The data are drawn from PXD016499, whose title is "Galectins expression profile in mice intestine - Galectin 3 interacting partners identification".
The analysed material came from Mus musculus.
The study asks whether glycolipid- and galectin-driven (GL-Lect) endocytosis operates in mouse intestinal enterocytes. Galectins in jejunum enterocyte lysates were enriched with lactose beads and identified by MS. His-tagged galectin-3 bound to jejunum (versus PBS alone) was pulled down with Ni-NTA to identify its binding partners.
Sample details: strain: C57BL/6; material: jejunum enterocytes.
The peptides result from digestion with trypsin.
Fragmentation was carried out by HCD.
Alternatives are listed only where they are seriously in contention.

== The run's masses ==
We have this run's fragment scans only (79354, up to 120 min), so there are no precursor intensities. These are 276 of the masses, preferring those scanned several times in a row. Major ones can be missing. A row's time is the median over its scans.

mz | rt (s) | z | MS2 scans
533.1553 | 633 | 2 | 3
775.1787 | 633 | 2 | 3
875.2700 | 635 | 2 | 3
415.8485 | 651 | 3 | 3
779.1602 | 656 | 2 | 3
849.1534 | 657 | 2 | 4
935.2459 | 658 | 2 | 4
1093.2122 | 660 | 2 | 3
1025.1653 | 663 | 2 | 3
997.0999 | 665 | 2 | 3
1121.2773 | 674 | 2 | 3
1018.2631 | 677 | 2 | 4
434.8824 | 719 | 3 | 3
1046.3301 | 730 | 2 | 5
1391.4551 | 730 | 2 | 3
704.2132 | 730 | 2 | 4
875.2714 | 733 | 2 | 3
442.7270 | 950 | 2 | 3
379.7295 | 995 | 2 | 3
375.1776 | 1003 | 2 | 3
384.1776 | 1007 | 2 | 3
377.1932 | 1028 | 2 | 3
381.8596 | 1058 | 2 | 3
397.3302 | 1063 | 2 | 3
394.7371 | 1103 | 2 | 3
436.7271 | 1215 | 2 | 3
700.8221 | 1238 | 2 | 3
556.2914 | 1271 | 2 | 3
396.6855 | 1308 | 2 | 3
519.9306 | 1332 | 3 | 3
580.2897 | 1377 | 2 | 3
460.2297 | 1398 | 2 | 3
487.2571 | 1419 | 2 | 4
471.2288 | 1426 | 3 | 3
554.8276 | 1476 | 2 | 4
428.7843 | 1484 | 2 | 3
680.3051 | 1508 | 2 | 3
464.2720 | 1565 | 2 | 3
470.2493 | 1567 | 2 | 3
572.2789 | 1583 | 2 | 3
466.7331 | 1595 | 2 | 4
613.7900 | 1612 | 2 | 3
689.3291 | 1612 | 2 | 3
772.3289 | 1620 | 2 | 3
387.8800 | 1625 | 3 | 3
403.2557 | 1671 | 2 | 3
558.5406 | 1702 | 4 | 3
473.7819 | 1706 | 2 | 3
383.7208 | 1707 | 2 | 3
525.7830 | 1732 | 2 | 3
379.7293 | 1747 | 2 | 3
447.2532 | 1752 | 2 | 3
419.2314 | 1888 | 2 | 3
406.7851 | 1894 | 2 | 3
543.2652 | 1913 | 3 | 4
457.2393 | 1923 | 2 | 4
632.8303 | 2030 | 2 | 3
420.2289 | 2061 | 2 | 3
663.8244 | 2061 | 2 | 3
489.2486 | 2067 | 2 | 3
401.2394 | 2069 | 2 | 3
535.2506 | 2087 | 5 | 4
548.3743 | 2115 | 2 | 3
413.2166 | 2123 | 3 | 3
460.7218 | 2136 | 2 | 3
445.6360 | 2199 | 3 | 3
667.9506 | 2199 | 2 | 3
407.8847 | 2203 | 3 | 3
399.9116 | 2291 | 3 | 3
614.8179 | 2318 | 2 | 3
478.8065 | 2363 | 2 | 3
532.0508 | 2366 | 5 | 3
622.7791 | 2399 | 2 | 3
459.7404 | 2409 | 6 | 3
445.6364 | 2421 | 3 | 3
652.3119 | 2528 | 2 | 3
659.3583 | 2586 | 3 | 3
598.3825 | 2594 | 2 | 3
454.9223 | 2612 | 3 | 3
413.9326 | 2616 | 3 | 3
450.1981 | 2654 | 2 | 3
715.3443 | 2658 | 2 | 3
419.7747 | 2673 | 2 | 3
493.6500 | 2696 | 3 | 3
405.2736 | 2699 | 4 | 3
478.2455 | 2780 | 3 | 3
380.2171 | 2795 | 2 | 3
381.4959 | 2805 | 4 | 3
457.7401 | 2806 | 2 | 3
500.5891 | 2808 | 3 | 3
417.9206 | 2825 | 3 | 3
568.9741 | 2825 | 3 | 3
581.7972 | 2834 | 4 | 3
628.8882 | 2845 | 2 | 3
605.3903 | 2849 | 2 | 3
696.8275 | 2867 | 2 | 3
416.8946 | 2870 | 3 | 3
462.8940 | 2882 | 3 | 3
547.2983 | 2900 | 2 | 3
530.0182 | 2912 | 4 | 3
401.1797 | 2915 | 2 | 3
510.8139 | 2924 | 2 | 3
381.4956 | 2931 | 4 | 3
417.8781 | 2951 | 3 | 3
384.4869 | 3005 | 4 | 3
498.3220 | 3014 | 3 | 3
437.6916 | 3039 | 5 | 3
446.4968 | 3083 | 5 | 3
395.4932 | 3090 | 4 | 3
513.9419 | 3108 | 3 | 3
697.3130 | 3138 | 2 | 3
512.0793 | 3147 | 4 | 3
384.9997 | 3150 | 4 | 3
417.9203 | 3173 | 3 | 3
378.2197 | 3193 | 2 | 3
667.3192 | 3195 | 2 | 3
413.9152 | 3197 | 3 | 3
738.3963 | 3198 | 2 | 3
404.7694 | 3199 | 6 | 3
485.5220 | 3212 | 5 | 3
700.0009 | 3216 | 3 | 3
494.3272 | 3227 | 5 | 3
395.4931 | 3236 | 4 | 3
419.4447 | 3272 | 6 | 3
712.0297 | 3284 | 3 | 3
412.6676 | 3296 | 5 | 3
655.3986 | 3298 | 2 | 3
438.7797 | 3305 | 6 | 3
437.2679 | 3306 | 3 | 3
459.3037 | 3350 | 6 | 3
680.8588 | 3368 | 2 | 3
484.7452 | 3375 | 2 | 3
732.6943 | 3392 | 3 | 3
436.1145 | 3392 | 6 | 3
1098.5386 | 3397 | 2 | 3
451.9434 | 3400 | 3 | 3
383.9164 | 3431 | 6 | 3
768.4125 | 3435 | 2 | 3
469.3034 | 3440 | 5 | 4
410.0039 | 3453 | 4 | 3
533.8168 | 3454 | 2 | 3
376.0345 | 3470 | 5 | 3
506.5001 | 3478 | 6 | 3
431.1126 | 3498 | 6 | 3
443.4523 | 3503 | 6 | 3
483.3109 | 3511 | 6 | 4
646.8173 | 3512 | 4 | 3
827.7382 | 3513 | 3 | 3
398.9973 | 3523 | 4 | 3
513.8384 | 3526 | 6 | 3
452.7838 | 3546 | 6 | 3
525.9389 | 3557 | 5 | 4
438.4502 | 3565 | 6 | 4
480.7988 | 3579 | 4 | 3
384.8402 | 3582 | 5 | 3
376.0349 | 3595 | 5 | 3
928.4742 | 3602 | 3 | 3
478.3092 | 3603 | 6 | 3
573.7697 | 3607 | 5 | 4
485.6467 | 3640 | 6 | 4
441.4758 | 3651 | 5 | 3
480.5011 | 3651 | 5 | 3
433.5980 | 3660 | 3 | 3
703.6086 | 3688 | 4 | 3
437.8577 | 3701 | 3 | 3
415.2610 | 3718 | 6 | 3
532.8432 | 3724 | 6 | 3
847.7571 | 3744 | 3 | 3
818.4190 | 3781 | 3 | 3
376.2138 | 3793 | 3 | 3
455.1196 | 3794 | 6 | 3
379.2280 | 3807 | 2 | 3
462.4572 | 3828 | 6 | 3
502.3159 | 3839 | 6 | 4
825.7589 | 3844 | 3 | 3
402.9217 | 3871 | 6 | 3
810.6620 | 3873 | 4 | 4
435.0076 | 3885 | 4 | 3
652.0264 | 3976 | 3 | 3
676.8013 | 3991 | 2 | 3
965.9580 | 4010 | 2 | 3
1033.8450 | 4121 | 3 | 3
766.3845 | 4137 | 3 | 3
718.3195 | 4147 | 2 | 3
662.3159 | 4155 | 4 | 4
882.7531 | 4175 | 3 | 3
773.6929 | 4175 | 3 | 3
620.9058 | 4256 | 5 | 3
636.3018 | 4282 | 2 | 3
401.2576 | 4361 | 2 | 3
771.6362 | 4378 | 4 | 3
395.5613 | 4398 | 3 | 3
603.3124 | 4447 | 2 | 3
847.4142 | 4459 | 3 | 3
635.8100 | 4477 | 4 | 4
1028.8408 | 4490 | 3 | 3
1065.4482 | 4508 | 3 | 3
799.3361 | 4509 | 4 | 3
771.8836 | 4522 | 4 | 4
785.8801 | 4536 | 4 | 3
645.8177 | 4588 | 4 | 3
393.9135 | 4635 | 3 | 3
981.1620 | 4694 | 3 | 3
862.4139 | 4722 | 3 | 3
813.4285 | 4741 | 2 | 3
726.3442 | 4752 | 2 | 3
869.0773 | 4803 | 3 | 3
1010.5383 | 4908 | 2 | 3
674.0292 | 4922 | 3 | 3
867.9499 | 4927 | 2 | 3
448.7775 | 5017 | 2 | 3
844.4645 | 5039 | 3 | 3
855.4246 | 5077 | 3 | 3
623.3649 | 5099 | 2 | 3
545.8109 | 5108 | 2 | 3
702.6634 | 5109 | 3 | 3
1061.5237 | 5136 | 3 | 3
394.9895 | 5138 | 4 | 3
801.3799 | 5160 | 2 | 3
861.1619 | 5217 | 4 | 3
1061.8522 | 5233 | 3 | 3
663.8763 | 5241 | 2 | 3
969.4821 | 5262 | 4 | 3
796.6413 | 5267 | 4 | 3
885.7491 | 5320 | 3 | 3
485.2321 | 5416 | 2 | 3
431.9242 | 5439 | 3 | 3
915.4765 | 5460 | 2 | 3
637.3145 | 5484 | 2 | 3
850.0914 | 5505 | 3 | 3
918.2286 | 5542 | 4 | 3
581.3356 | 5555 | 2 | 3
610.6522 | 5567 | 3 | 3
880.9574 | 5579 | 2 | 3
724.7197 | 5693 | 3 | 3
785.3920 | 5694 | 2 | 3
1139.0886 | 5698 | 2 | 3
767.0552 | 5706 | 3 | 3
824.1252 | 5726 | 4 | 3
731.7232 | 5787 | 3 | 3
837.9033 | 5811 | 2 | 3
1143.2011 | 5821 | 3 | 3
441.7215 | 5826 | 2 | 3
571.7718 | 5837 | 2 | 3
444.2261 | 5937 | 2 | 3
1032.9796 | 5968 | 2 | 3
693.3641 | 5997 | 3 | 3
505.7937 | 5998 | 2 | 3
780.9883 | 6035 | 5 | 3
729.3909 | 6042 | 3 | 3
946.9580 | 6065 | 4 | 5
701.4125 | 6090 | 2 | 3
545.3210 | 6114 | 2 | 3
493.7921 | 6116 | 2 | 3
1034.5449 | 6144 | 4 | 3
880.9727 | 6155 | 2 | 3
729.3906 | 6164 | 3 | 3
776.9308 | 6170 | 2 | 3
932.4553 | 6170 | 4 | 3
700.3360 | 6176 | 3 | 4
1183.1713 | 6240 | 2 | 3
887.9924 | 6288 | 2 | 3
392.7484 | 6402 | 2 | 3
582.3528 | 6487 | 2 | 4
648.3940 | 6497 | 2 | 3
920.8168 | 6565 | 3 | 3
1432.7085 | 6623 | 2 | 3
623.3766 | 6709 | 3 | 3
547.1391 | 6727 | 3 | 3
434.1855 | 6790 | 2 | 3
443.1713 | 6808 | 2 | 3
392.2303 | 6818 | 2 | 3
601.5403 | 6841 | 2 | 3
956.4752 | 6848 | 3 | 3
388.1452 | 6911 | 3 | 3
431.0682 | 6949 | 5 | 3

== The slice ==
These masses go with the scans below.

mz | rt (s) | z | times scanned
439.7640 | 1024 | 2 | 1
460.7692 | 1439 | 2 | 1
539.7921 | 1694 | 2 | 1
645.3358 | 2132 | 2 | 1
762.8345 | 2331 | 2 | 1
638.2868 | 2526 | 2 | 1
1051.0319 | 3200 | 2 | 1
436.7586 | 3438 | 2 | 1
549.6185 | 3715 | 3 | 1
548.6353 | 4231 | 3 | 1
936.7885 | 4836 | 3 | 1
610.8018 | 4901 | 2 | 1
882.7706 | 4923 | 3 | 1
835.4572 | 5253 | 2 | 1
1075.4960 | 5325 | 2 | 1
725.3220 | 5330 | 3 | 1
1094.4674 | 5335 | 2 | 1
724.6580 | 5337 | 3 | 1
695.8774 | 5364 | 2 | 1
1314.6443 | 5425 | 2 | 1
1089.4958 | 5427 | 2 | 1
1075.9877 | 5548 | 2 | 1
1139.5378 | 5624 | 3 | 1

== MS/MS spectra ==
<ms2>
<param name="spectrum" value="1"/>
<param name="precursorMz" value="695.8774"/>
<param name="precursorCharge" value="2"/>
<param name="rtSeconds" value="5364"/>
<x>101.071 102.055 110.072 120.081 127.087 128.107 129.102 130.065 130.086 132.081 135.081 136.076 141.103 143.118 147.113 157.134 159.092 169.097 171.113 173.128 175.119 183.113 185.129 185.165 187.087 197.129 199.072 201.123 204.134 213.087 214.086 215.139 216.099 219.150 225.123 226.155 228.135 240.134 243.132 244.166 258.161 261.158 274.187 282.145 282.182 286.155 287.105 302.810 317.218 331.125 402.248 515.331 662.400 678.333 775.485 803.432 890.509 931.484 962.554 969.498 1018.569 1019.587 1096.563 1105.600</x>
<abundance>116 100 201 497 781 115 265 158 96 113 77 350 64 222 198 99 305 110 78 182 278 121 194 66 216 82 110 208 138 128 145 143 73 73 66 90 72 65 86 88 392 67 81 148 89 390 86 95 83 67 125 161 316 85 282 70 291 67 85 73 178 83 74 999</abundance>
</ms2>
Assignment: VWSQDLFLQVR - confident, 99%
Fragment ions: 175.12 y1 +R | 274.19 y2 +V | 402.25 y3 +Q | 515.33 y4 +L | 662.40 y5 +F | 775.49 y6 +L | 890.51 y7 +D | 1018.57 y8 +Q | 1105.60 y9 +S | 286.16 b2 +VW | 258.16 a2 | 331.13 internal-SQD | 101.07 immonium Q | 120.08 immonium F | 159.09 immonium W

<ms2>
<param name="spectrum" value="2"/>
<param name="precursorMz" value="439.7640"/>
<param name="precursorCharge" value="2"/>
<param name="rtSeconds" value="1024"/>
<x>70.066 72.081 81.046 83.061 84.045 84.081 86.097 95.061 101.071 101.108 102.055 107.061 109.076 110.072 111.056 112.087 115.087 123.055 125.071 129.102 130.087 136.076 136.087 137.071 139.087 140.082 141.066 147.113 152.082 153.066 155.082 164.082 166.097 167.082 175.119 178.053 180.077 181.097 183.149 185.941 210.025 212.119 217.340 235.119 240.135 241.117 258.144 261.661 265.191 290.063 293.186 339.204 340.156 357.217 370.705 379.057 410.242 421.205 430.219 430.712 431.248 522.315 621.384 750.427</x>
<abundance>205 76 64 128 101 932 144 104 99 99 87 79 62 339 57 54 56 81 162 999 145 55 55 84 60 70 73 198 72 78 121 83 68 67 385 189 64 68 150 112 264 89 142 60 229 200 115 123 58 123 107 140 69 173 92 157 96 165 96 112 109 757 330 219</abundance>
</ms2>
Assignment: KEVPIHR - confident, 98%
Fragment ions: 175.12 y1 +R | 522.32 y4 +PIH | 261.66 y4^2 | 621.38 y5 +V | 750.43 y6 +E | 258.14 b2 +KE | 357.22 b3 +V | 240.14 b2-H2O | 241.12 b2-NH3 | 339.20 b3-H2O | 101.11 a1 | 431.25 parent-NH3^2 | 70.07 immonium P | 72.08 immonium V | 84.05 immonium E-H2O | 84.08 immonium K-NH3 | 86.10 immonium L/I | 102.06 immonium E | 110.07 immonium H | 112.09 immonium R-NH3

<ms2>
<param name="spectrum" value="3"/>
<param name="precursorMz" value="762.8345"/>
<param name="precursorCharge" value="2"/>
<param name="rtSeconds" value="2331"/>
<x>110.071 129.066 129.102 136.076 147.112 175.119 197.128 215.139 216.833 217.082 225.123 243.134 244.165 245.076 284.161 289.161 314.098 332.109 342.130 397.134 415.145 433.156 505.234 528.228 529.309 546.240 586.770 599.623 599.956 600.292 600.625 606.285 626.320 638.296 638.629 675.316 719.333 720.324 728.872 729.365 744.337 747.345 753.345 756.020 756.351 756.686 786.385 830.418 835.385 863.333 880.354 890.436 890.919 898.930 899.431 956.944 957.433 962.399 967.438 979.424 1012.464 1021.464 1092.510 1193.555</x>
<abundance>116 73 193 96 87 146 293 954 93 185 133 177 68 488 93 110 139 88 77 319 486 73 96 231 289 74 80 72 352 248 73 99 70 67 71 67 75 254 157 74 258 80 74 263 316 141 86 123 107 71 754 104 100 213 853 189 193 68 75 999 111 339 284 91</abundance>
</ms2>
Assignment: DESTIVC[+57.0215]NTSEGGR - confident, 99%
Fragment ions: 175.12 y1 +R | 289.16 y3 +GG | 505.23 y5 +SE | 606.29 y6 +T | 720.32 y7 +N | 880.35 y8 +C[+57.0215] | 979.42 y9 +V | 1092.51 y10 +I | 1193.56 y11 +T | 245.08 b2 +DE | 332.11 b3 +S | 433.16 b4 +T | 546.24 b5 +I | 863.33 y8-NH3 | 962.40 y9-NH3 | 314.10 b3-H2O | 415.15 b4-H2O | 528.23 b5-H2O | 217.08 a2

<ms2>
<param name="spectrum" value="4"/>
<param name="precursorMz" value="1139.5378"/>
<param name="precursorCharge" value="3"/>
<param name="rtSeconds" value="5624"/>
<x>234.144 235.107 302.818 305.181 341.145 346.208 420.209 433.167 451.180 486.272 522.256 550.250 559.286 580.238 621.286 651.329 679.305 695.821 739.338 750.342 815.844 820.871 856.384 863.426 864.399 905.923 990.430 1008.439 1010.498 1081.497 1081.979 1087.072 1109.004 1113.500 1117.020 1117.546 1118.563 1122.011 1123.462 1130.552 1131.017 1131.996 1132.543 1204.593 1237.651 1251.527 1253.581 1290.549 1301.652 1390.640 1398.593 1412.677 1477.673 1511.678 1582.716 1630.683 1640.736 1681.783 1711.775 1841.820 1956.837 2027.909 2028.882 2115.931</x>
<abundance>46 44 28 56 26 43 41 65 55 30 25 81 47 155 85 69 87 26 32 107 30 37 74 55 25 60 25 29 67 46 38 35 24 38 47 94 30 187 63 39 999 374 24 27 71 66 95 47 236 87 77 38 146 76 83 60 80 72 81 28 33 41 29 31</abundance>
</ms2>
Assignment: FILDGWHEM[+31.9898]EPENPLFQPSPSM[+15.9949]NNLVAQK - doubtful, 20%; else FILDGW[+31.9898]HEMEPENPLFQPSPSM[+15.9949]NNLVAQK - doubtful, 15%
The site of the modification is ambiguous.
Fragment ions (top candidate): 346.21 y3 +AQK | 559.29 y10^2 | 1204.59 y11 +S | 1301.65 y12 +P | 651.33 y12^2 | 1290.55 b10 | 1630.68 b13 +PEN | 815.84 b13^2 | 2115.93 b17 | 1237.65 y12-CH4SO | 1412.68 y13-NH3

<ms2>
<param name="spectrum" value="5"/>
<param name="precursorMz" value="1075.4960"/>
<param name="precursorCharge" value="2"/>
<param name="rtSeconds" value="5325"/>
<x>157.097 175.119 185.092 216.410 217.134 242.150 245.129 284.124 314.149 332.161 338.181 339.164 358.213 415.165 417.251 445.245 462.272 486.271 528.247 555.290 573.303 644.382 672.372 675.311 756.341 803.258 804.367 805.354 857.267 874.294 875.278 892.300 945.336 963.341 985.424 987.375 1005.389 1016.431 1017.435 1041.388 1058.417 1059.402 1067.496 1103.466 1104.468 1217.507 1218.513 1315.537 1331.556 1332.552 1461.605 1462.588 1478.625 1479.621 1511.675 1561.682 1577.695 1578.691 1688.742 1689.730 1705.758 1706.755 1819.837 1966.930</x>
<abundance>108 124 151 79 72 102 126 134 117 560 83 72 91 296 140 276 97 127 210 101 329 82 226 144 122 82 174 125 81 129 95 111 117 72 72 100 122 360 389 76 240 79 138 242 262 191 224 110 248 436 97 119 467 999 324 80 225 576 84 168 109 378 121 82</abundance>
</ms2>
Assignment: SPFLQVFNNSPDESSYYR - confident, 99%
Fragment ions: 175.12 y1 +R | 338.18 y2 +Y | 675.31 y5 +SSY | 1016.43 y8 +PDE | 1103.47 y9 +S | 1217.51 y10 +N | 1331.56 y11 +N | 1478.63 y12 +F | 1577.70 y13 +V | 1705.76 y14 +Q | 185.09 b2 +SP | 332.16 b3 +F | 445.25 b4 +L | 573.30 b5 +Q | 672.37 b6 +V | 1461.61 y12-NH3 | 314.15 b3-H2O | 555.29 b5-H2O | 157.10 a2 | 417.25 a4 | 644.38 a6 | 358.21 internal-PFL | 486.27 internal-PFLQ | 1017.44 y8+i | 1104.47 y9+i | 1218.51 y10+i

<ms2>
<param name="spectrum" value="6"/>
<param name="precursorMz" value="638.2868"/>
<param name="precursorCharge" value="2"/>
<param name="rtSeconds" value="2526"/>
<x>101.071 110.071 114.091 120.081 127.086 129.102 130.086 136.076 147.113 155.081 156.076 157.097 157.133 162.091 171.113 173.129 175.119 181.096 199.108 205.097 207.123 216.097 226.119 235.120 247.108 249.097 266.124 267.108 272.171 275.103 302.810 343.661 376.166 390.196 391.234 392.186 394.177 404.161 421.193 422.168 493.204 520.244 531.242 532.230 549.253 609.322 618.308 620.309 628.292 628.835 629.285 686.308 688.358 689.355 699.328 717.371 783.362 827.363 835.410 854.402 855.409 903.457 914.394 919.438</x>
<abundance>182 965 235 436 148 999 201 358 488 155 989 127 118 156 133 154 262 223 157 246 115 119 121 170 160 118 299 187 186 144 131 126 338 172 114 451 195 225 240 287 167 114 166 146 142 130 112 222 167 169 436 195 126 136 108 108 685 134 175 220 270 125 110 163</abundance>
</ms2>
Assignment: unidentified

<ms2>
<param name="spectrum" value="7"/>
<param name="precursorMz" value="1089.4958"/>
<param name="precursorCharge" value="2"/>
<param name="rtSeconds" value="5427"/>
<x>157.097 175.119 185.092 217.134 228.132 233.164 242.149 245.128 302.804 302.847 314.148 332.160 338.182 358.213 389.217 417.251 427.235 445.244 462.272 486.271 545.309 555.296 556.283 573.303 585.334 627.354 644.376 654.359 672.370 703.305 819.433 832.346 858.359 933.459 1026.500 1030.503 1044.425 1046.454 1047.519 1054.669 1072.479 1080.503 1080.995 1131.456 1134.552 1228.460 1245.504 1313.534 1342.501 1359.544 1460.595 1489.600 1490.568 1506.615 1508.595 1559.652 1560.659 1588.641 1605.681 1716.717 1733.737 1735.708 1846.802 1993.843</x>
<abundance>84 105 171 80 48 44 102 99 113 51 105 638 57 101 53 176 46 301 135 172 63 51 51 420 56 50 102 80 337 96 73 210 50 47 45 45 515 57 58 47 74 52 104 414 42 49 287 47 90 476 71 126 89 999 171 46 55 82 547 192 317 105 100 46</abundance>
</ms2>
Assignment: SPFLQVFNNSPDES[+27.9949]SYYR - tentative, 45%; else SPFLQVFNNSPDESS[+27.9949]YYR - tentative, 45%
The site of the modification is ambiguous.
Fragment ions (top candidate): 175.12 y1 +R | 338.18 y2 +Y | 703.31 y5 +S[+27.9949]SY | 832.35 y6 +E | 1044.43 y8 +PD | 1131.46 y9 +S | 1245.50 y10 +N | 1359.54 y11 +N | 1506.62 y12 +F | 1605.68 y13 +V | 1733.74 y14 +Q | 185.09 b2 +SP | 332.16 b3 +F | 445.24 b4 +L | 573.30 b5 +Q | 672.37 b6 +V | 819.43 b7 +F | 1047.52 b9 +NN | 1134.55 b10 +S | 1588.64 y13-NH3 | 1716.72 y14-NH3 | 314.15 b3-H2O | 427.24 b4-H2O | 555.30 b5-H2O | 654.36 b6-H2O | 1030.50 b9-NH3 | 157.10 a2 | 417.25 a4 | 545.31 a5 | 644.38 a6 | 217.13 internal-PF-CO | 228.13 internal-QV | 242.15 internal-LQ | 245.13 internal-PF | 358.21 internal-PFL | 389.22 internal-FLQ | 486.27 internal-PFLQ | 585.33 internal-PFLQV

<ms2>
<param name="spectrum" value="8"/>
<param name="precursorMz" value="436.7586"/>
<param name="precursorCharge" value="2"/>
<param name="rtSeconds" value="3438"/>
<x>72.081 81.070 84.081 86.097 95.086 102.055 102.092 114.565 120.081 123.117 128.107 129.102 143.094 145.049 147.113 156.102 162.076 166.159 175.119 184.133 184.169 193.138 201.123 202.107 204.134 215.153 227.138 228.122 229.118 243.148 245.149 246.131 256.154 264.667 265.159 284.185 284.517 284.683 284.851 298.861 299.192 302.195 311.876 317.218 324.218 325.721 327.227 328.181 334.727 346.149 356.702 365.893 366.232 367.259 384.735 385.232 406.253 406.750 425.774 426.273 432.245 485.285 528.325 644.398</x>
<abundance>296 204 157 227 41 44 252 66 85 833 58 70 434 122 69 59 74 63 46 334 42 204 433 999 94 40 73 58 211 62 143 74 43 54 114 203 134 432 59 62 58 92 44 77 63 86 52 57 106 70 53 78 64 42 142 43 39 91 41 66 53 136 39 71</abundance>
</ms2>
Assignment: VELVDIGK - leaning, 75%
Fragment ions: 147.11 y1 +K | 204.13 y2 +G | 317.22 y3 +I | 432.25 y4 +D | 644.40 y6 +LV | 229.12 b2 +VE | 129.10 y1-H2O | 201.12 a2 | 72.08 immonium V | 84.08 immonium K-NH3 | 86.10 immonium L/I | 102.06 immonium E

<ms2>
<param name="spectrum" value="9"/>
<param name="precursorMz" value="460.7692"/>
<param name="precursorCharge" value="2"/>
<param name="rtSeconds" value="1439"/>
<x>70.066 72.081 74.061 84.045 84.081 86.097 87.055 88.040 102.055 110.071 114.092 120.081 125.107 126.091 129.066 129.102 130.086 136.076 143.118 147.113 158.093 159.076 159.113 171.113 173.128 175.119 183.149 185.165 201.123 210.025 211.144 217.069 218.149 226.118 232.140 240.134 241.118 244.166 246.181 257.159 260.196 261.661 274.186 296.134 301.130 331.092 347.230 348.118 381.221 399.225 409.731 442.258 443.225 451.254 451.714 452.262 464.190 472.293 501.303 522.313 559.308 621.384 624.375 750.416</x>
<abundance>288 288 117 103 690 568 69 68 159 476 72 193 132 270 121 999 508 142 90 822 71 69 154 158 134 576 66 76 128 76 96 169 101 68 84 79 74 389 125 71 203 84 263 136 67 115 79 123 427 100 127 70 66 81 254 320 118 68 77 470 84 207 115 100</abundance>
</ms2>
Relative to scan 2, this peptide measures about 42.01 Da heavier. Shared peaks include scan 2's y1, y4, y4^2 and y5. Moved by the same mass: scan 2's b3 to 399.23.
Assignment: [+42.0106]-KEVPIHR - leaning, 70%
Fragment ions: 175.12 y1 +R | 522.31 y4 +PIH | 261.66 y4^2 | 621.38 y5 +V | 171.11 b1 +[+42.0106]-K | 399.23 b3 +EV | 158.09 y1-NH3 | 143.12 a1 | 70.07 immonium P | 72.08 immonium V | 84.05 immonium E-H2O | 84.08 immonium K-NH3 | 86.10 immonium L/I | 102.06 immonium E | 110.07 immonium H

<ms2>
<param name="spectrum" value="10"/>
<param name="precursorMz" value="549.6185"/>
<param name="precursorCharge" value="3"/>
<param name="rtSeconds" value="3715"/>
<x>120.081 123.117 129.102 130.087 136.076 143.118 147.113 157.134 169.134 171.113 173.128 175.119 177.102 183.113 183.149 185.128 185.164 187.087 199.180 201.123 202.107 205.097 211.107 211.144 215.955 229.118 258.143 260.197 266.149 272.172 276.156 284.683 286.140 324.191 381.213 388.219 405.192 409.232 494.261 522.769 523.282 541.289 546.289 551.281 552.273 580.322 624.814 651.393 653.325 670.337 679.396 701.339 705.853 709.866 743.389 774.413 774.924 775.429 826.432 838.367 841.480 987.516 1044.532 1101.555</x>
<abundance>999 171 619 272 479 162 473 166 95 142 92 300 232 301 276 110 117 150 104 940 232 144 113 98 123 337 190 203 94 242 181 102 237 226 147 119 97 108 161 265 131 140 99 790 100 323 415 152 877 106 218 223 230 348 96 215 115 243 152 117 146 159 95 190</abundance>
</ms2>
Assignment: EVLGFGGPDTRLEEK - confident, 99%
Fragment ions: 147.11 y1 +K | 276.16 y2 +E | 775.43 y6 | 388.22 y6^2 | 987.52 y8 +PD | 494.26 y8^2 | 1044.53 y9 +G | 522.77 y9^2 | 1101.56 y10 +G | 551.28 y10^2 | 624.81 y11^2 +F | 653.33 y12^2 +G | 709.87 y13^2 +L | 229.12 b2 +EV | 546.29 b5 +LGF | 129.10 y1-H2O | 130.09 y1-NH3 | 258.14 y2-H2O | 211.11 b2-H2O | 324.19 b3-H2O | 381.21 b4-H2O | 201.12 a2 | 143.12 internal-LG-CO | 171.11 internal-LG | 177.10 internal-GF-CO | 205.10 internal-GF | 120.08 immonium F

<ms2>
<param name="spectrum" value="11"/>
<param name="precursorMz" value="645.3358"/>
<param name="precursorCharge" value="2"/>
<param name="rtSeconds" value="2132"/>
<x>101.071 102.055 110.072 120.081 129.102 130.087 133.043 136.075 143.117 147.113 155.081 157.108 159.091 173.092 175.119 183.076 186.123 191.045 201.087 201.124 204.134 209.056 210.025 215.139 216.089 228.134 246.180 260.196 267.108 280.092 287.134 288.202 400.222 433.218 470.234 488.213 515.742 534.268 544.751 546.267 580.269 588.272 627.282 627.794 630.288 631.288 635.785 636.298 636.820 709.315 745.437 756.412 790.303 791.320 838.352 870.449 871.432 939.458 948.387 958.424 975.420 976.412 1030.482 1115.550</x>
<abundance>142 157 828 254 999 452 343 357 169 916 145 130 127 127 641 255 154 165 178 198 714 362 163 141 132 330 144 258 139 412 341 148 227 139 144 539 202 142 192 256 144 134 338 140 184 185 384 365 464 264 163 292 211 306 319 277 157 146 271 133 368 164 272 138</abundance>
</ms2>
Assignment: RPYEPINC[+57.0215]IK - confident, 99%
Fragment ions: 147.11 y1 +K | 260.20 y2 +I | 534.27 y4 +NC[+57.0215] | 546.27 b4 | 756.41 b6 +PI | 870.45 b7 +N | 1030.48 b8 +C[+57.0215] | 515.74 b8^2 | 129.10 y1-H2O | 130.09 y1-NH3 | 1115.55 y9-H2O | 636.82 parent-NH3^2 | 102.06 immonium E | 133.04 immonium C(cam) | 136.08 immonium Y

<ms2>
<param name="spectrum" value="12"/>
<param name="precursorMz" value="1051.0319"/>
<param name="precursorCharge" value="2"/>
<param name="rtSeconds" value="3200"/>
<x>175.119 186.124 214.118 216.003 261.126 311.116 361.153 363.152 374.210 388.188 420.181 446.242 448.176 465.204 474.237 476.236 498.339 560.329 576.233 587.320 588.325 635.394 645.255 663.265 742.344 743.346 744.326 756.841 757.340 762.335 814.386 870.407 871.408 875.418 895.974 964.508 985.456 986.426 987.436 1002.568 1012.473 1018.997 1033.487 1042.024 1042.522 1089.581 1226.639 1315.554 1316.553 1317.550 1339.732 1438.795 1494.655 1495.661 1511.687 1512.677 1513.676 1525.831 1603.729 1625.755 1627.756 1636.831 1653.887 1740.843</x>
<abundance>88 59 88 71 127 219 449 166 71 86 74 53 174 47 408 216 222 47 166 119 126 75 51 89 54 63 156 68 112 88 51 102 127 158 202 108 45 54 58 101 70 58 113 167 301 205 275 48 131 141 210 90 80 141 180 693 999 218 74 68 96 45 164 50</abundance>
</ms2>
Assignment: [+42.0106]-MHHQSVLHSGYFHPLLR - confident, 99%
Fragment ions: 175.12 y1 +R | 498.34 y4 +PLL | 635.39 y5 +H | 1089.58 y9 | 1226.64 y10 +H | 1339.73 y11 +L | 1438.80 y12 +V | 1525.83 y13 +S | 1653.89 y14 +Q | 895.97 y15^2 +H | 964.51 y16^2 +H | 311.12 b2 +[+42.0106]-MH | 448.18 b3 +H | 576.23 b4 +Q | 663.27 b5 +S | 762.34 b6 +V | 875.42 b7 +L | 1012.47 b8 +H | 1603.73 b13 | 645.26 b5-H2O | 744.33 b6-H2O | 420.18 a3 | 1042.02 parent-H2O^2 | 1042.52 parent-NH3^2
Probably mixed in: NVM[+15.9949]LLPVGSADDGAHSQNEK (2+, m/z 1049.50): 214.12 b2 | 361.15 b3 | 474.24 b4 | 587.32 b5 | 742.34 y6 | 870.41 y8 | 1315.55 y13

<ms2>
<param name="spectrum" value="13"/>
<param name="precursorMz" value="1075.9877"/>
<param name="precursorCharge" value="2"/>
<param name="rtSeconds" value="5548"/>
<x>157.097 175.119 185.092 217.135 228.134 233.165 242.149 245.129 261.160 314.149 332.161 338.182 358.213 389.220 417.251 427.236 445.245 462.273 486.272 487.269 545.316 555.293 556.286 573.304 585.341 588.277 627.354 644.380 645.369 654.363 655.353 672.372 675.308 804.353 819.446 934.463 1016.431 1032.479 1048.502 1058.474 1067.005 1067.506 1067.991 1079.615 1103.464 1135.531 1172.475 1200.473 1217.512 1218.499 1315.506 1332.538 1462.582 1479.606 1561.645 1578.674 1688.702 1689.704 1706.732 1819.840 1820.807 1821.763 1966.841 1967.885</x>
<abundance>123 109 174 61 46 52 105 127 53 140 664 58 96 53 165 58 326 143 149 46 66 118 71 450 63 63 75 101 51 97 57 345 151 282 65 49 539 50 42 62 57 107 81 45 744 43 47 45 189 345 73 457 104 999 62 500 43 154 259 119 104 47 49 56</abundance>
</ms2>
Relative to scan 5, the neutral mass is about 0.98 Da heavier. Shared peaks include that scan's b5, b6, y1, y2, y5, y8, y9 and y10. Shifted by that mass: scan 5's y11 to 1332.54, y12 to 1479.61, y13 to 1578.67, y14 to 1706.73.
Assignment: SPFLQVFN[+0.9840]NSPDESSYYR - leaning, 70%; else SPFLQVFNN[+0.9840]SPDESSYYR - doubtful, 30%
The site of the modification is ambiguous.
Fragment ions (top candidate): 175.12 y1 +R | 338.18 y2 +Y | 588.28 y4 +SY | 675.31 y5 +S | 804.35 y6 +E | 1016.43 y8 +PD | 1103.46 y9 +S | 1217.51 y10 +N | 1332.54 y11 +N[+0.9840] | 1479.61 y12 +F | 1578.67 y13 +V | 1706.73 y14 +Q | 1032.48 y17^2 +PFL | 185.09 b2 +SP | 332.16 b3 +F | 445.25 b4 +L | 573.30 b5 +Q | 672.37 b6 +V | 819.45 b7 +F | 934.46 b8 +N[+0.9840] | 1048.50 b9 +N | 1135.53 b10 +S | 1200.47 y10-NH3 | 1315.51 y11-NH3 | 1462.58 y12-NH3 | 1561.65 y13-NH3 | 1689.70 y14-NH3 | 314.15 b3-H2O | 427.24 b4-H2O | 555.29 b5-H2O | 654.36 b6-H2O | 655.35 b6-NH3 | 157.10 a2 | 417.25 a4 | 644.38 a6 | 217.14 internal-PF-CO | 228.13 internal-QV | 233.17 internal-FL-CO | 242.15 internal-LQ | 245.13 internal-PF | 261.16 internal-FL | 358.21 internal-PFL | 389.22 internal-FLQ | 486.27 internal-PFLQ | 585.34 internal-PFLQV

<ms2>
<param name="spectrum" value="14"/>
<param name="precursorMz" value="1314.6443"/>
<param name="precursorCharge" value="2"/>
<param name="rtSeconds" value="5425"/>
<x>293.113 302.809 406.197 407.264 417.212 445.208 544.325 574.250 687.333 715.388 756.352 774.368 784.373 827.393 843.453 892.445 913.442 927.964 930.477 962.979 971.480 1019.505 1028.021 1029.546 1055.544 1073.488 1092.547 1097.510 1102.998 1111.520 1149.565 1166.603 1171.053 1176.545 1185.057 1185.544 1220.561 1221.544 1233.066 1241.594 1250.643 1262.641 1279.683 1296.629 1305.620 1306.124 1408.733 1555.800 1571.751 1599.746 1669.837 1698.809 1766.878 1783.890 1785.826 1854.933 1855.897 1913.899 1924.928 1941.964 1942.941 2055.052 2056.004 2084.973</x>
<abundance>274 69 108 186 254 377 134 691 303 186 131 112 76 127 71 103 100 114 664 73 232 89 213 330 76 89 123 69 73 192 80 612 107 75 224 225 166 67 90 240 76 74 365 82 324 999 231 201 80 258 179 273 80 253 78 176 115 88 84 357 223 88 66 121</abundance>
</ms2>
Assignment: [-17.0265]-QGLYELSANNFELHVSQGNHFIK - confident, 99%
Fragment ions: 407.26 y3 +FIK | 544.33 y4 +H | 715.39 y6 +GN | 843.45 y7 +Q | 930.48 y8 +S | 1029.55 y9 +V | 1166.60 y10 +H | 1279.68 y11 +L | 1408.73 y12 +E | 1555.80 y13 +F | 1669.84 y14 +N | 1783.89 y15 +N | 892.45 y15^2 | 1854.93 y16 +A | 927.96 y16^2 | 1941.96 y17 +S | 971.48 y17^2 | 2055.05 y18 +L | 1028.02 y18^2 | 1092.55 y19^2 +E | 445.21 b4 | 574.25 b5 +E | 687.33 b6 +L | 774.37 b7 +S | 1073.49 b10 +ANN | 1220.56 b11 +F | 1599.75 b14 +ELH | 1698.81 b15 +V | 1785.83 b16 +S | 1913.90 b17 +Q | 2084.97 b19 +GN | 1111.52 b20^2 +H | 1185.06 b21^2 +F | 1241.59 b22^2 +I | 913.44 y8-NH3 | 1149.57 y10-NH3 | 1766.88 y15-NH3 | 1924.93 y17-NH3 | 962.98 y17-NH3^2 | 1019.51 y18-NH3^2 | 756.35 b7-H2O | 827.39 b8-H2O | 1103.00 b20-NH3^2 | 1176.55 b21-NH3^2 | 1233.07 b22-NH3^2 | 417.21 a4 | 1571.75 a14 | 1306.12 parent-NH3^2 | 293.11 internal-YE | 406.20 internal-LYE

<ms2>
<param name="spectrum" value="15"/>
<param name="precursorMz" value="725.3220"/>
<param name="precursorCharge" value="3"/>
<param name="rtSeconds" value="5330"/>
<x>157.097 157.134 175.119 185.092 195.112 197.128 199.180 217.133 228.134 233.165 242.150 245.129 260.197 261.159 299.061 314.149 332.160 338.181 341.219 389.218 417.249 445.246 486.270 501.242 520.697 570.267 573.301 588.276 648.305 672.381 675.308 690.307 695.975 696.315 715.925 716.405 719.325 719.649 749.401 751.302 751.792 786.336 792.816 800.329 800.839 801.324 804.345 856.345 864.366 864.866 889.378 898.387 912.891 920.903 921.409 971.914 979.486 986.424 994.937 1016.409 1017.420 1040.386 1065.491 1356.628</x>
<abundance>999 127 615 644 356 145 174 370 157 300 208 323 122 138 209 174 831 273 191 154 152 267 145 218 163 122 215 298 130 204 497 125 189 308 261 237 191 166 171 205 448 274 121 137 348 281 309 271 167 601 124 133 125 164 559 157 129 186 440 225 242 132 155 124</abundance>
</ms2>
Relative to scan 5, the neutral mass is about 23.97 Da heavier. The peaks in common include scan 5's b2, b3, b4, b5, y1, y2 and y5. Moved by the same mass: scan 5's y8 to 1040.39.
Assignment: SPFLQVFNNSPDESSYYR with an aluminium ion in place of three protons (+23.958 Da) (unlocalised) - fairly confident, 90%
Fragment ions: 175.12 y1 +R | 338.18 y2 +Y | 501.24 y3 +Y | 588.28 y4 +S | 675.31 y5 +S | 804.35 y6 +E | 1040.39 y8 +PD[+23.9581] | 520.70 y8^2 | 751.79 y12^2 | 801.32 y13^2 +V | 185.09 b2 +SP | 332.16 b3 +F | 445.25 b4 +L | 573.30 b5 +Q | 570.27 y4-H2O | 786.34 y6-H2O | 792.82 y13-NH3^2 | 856.35 y14-H2O^2 | 912.89 y15-H2O^2 | 986.42 y16-H2O^2 | 314.15 b3-H2O | 157.10 a2 | 417.25 a4 | 719.65 parent-NH3^3 | 217.13 internal-PF-CO | 228.13 internal-QV | 233.17 internal-FL-CO | 242.15 internal-LQ | 245.13 internal-PF | 261.16 internal-FL | 341.22 internal-LQV | 389.22 internal-FLQ | 486.27 internal-PFLQ

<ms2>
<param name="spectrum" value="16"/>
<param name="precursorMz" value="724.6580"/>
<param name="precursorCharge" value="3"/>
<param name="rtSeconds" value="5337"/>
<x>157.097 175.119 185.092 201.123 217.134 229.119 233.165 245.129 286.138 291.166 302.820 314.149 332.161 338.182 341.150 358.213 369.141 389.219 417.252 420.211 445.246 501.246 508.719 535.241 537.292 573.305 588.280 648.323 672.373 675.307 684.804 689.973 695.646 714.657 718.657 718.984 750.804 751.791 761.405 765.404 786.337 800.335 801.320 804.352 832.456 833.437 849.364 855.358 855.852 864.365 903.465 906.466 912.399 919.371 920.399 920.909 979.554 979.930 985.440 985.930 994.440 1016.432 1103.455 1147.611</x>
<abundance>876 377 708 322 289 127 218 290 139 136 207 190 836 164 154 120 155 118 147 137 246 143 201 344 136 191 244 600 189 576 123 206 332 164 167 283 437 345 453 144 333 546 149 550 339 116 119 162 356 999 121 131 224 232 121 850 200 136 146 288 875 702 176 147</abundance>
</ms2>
Assignment: not identified

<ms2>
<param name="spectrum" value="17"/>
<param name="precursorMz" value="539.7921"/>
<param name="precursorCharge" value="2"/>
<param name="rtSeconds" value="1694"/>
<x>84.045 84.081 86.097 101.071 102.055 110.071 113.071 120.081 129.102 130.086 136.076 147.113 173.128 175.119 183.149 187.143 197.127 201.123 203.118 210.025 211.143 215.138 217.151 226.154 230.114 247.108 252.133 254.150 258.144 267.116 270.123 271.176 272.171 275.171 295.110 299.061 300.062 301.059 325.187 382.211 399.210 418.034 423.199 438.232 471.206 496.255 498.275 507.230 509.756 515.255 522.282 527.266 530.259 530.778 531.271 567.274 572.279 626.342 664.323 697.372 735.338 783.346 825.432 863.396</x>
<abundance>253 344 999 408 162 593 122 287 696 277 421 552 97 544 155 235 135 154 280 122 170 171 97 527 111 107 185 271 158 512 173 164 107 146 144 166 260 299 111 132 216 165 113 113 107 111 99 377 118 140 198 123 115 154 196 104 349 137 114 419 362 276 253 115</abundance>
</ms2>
Assignment: [+26.0157]-NLQAQVSHR - leaning, 80%
Fragment ions: 175.12 y1 +R | 399.21 y3 +SH | 498.28 y4 +V | 626.34 y5 +Q | 697.37 y6 +A | 825.43 y7 +Q | 254.15 b2 +[+26.0157]-NL | 382.21 b3 +Q | 113.07 a1 | 226.15 a2 | 84.05 immonium Q-NH3 | 86.10 immonium L/I | 101.07 immonium Q | 110.07 immonium H

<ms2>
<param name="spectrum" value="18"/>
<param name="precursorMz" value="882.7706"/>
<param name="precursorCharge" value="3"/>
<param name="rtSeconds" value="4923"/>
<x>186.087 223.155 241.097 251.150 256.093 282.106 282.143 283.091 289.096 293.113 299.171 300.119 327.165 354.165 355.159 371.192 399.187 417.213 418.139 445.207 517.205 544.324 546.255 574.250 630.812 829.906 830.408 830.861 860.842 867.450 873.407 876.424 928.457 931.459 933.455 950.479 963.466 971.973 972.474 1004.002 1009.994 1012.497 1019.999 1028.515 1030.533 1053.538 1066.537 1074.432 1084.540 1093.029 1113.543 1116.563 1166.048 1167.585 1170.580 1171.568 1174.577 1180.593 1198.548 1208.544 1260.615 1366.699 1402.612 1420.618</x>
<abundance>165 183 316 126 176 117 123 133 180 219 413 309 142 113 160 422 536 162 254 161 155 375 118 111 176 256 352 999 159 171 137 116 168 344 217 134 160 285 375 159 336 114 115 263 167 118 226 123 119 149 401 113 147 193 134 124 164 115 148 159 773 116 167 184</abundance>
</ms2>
Assignment: QGLYELSANNFELHVSQGN[+0.9840]HFIK - fairly confident, 85%; else QGLYELSANNFELHVSQ[+0.9840]GNHFIK - doubtful, 5%
The site of the modification is ambiguous.
Fragment ions (top candidate): 544.32 y4 | 931.46 y8 | 1030.53 y9 +V | 1167.59 y10 +H | 928.46 y16^2 | 971.97 y17^2 +S | 1028.52 y18^2 +L | 1093.03 y19^2 +E | 1174.58 y20^2 +Y | 186.09 b2 +QG | 299.17 b3 +L | 963.47 y17-NH3^2 | 1020.00 y18-NH3^2 | 1166.05 y20-NH3^2 | 282.14 b3-NH3 | 445.21 b4-NH3 | 574.25 b5-NH3 | 972.47 y17^2+i

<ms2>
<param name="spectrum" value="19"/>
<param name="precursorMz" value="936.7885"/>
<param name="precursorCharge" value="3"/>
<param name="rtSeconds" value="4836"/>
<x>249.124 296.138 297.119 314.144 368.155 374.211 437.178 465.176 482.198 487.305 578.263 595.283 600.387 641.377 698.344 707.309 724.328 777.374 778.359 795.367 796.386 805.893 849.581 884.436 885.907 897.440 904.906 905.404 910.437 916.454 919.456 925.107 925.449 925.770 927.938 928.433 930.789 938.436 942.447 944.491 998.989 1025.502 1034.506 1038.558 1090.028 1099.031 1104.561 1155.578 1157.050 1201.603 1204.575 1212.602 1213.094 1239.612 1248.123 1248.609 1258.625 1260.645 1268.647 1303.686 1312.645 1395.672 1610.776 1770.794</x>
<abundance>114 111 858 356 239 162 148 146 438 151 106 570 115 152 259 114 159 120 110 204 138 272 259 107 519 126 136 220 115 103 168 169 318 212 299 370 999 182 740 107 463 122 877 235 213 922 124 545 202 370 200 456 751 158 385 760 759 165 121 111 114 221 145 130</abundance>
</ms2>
Assignment: QGQANLEALLC[+57.0215]GGTHGPC[+57.0215]SQEILAQR - confident, 99%
Fragment ions: 374.21 y3 +AQR | 487.31 y4 +L | 600.39 y5 +I | 1104.56 y9 | 1201.60 y10 +P | 1258.63 y11 +G | 1395.67 y12 +H | 698.34 y12^2 | 777.37 y14^2 +GT | 1610.78 y15 +G | 805.89 y15^2 | 1770.79 y16 +C[+57.0215] | 885.91 y16^2 | 942.45 y17^2 +L | 998.99 y18^2 +L | 1034.51 y19^2 +A | 1099.03 y20^2 +E | 1155.58 y21^2 +L | 1212.60 y22^2 +N | 1248.12 y23^2 +A | 314.14 b3 +QGQ | 1038.56 b10 | 1312.65 b13 +C[+57.0215]GG | 1025.50 y19-H2O^2 | 1090.03 y20-H2O^2 | 1239.61 y23-NH3^2 | 296.14 b3-H2O | 297.12 b3-NH3 | 368.16 b4-NH3 | 482.20 b5-NH3 | 595.28 b6-NH3 | 724.33 b7-NH3 | 795.37 b8-NH3 | 930.79 parent-H2O^3 | 1213.09 y22^2+i

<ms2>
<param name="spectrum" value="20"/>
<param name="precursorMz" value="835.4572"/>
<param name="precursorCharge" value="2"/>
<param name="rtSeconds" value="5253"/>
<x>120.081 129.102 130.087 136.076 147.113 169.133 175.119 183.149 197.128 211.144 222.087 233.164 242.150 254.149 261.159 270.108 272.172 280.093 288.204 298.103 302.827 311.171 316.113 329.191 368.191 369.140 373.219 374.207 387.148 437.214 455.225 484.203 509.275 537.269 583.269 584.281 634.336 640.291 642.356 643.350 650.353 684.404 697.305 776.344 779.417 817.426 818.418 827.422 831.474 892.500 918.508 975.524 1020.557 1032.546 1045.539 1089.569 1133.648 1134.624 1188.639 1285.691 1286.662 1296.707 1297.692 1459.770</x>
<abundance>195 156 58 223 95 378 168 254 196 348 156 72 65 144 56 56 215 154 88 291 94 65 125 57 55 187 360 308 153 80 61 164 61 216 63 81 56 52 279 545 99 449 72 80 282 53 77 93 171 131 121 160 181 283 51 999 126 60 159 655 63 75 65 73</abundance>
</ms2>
Assignment: [+26.0157]-ALYYLQIHPQELR - fairly confident, 85%
Fragment ions: 175.12 y1 +R | 288.20 y2 +L | 642.36 y5 +PQE | 779.42 y6 +H | 892.50 y7 +I | 1020.56 y8 +Q | 1133.65 y9 +L | 1296.71 y10 +Y | 1459.77 y11 +Y | 211.14 b2 +[+26.0157]-AL | 374.21 b3 +Y | 537.27 b4 +Y | 650.35 b5 +L | 183.15 a2 | 509.28 a4 | 136.08 immonium Y

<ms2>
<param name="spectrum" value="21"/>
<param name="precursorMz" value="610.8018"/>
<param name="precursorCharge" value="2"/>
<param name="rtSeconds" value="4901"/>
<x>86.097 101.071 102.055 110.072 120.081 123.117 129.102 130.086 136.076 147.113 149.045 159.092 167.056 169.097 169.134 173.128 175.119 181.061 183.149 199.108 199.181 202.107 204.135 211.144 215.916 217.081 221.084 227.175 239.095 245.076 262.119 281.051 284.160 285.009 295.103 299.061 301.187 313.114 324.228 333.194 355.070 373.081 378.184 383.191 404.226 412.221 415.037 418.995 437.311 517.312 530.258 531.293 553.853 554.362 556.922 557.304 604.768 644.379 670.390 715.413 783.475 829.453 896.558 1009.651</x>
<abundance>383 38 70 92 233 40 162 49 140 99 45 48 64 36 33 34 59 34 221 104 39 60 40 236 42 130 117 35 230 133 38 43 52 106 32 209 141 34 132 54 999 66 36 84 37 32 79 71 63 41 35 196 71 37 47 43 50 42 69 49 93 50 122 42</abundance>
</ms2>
Assignment: DEFNALPTWK - confident, 99%
Fragment ions: 147.11 y1 +K | 333.19 y2 +W | 531.29 y4 +PT | 644.38 y5 +L | 715.41 y6 +A | 829.45 y7 +N | 245.08 b2 +DE | 129.10 y1-H2O | 130.09 y1-NH3 | 217.08 a2 | 86.10 immonium L/I | 102.06 immonium E | 120.08 immonium F | 159.09 immonium W
Probably mixed in: IPILLIQQPGK (2+, m/z 610.39): 204.14 y2 | 211.14 b2 | 301.19 y3 | 324.23 b3 | 437.31 b4 | 557.30 y5 | 670.39 y6 | 783.48 y7 | 896.56 y8

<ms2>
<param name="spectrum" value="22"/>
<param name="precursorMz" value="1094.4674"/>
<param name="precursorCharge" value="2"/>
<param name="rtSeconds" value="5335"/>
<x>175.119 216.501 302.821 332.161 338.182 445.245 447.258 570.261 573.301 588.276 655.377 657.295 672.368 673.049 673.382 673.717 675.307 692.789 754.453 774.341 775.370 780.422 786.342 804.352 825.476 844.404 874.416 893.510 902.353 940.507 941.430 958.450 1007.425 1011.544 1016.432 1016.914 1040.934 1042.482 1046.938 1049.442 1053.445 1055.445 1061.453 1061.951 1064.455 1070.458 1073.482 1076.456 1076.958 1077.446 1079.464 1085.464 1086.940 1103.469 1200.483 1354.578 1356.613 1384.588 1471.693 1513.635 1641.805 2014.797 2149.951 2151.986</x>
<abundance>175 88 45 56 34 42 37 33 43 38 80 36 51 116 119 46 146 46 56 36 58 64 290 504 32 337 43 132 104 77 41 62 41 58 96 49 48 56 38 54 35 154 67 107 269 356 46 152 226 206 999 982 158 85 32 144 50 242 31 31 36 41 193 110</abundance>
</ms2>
Assignment: no reliable match

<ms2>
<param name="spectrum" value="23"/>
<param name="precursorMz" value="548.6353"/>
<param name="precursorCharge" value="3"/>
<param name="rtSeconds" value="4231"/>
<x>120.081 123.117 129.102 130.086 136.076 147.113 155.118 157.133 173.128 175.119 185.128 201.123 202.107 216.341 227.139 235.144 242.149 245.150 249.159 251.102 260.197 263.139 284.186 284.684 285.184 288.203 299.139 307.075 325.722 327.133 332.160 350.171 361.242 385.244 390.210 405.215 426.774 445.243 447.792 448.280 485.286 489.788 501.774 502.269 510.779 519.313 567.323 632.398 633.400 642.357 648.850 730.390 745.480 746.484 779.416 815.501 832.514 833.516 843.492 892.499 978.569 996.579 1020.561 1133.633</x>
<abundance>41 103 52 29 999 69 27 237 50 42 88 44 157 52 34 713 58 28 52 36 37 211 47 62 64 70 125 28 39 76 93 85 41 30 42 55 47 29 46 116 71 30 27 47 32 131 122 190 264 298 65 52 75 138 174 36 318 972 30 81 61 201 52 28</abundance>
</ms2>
Relative to scan 20, the neutral mass is about 26.02 Da lighter. Shared peaks include scan 20's y1, y2, y5, y6, y7, y8 and y9. Shifted by that mass: scan 20's b2 to 185.13.
Assignment: ALYYLQIHPQELR - confident, 99%
Fragment ions: 175.12 y1 +R | 288.20 y2 +L | 642.36 y5 +PQE | 779.42 y6 +H | 390.21 y6^2 | 892.50 y7 +I | 1020.56 y8 +Q | 510.78 y8^2 | 1133.63 y9 +L | 567.32 y9^2 | 648.85 y10^2 +Y | 730.39 y11^2 +Y | 185.13 b2 +AL | 501.77 b8^2 | 502.27 y8-NH3^2 | 157.13 a2 | 405.22 internal-YLQ | 136.08 immonium Y
Probably mixed in: VYSILASTLK (2+, m/z 547.83): 147.11 y1 | 260.20 y2 | 263.14 b2 | 350.17 b3 | 361.24 y3 | 448.28 y4 | 519.31 y5 | 632.40 y6 | 745.48 y7 | 832.51 y8

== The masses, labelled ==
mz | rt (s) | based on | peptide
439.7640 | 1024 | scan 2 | KEVPIHR
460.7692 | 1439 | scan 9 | [+42.0106]-KEVPIHR (uncertain)
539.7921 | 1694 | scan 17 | [+26.0157]-NLQAQVSHR (uncertain)
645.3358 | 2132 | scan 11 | RPYEPINC[+57.0215]IK
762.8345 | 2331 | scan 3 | DESTIVC[+57.0215]NTSEGGR
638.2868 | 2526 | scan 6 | unassigned
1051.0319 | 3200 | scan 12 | [+42.0106]-MHHQSVLHSGYFHPLLR
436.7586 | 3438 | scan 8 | VELVDIGK (uncertain)
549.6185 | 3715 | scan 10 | EVLGFGGPDTRLEEK
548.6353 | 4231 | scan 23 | ALYYLQIHPQELR
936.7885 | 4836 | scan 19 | QGQANLEALLC[+57.0215]GGTHGPC[+57.0215]SQEILAQR
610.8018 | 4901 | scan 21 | DEFNALPTWK
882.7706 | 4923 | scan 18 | QGLYELSANNFELHVSQGN[+0.9840]HFIK (site uncertain)
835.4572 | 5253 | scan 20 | [+26.0157]-ALYYLQIHPQELR
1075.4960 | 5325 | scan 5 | SPFLQVFNNSPDESSYYR
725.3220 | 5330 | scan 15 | SPFLQVFNNSPDESSYYR with an aluminium ion in place of three protons (+23.958 Da) (unlocalised)
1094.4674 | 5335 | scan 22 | unassigned
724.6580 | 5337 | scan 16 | unassigned
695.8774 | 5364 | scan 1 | VWSQDLFLQVR
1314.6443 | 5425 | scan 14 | [-17.0265]-QGLYELSANNFELHVSQGNHFIK
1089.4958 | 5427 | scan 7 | SPFLQVFNNSPDES[+27.9949]SYYR (site uncertain)
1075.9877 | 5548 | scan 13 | SPFLQVFN[+0.9840]NSPDESSYYR (site uncertain)
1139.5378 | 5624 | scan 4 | FILDGWHEM[+31.9898]EPENPLFQPSPSM[+15.9949]NNLVAQK (only a guess)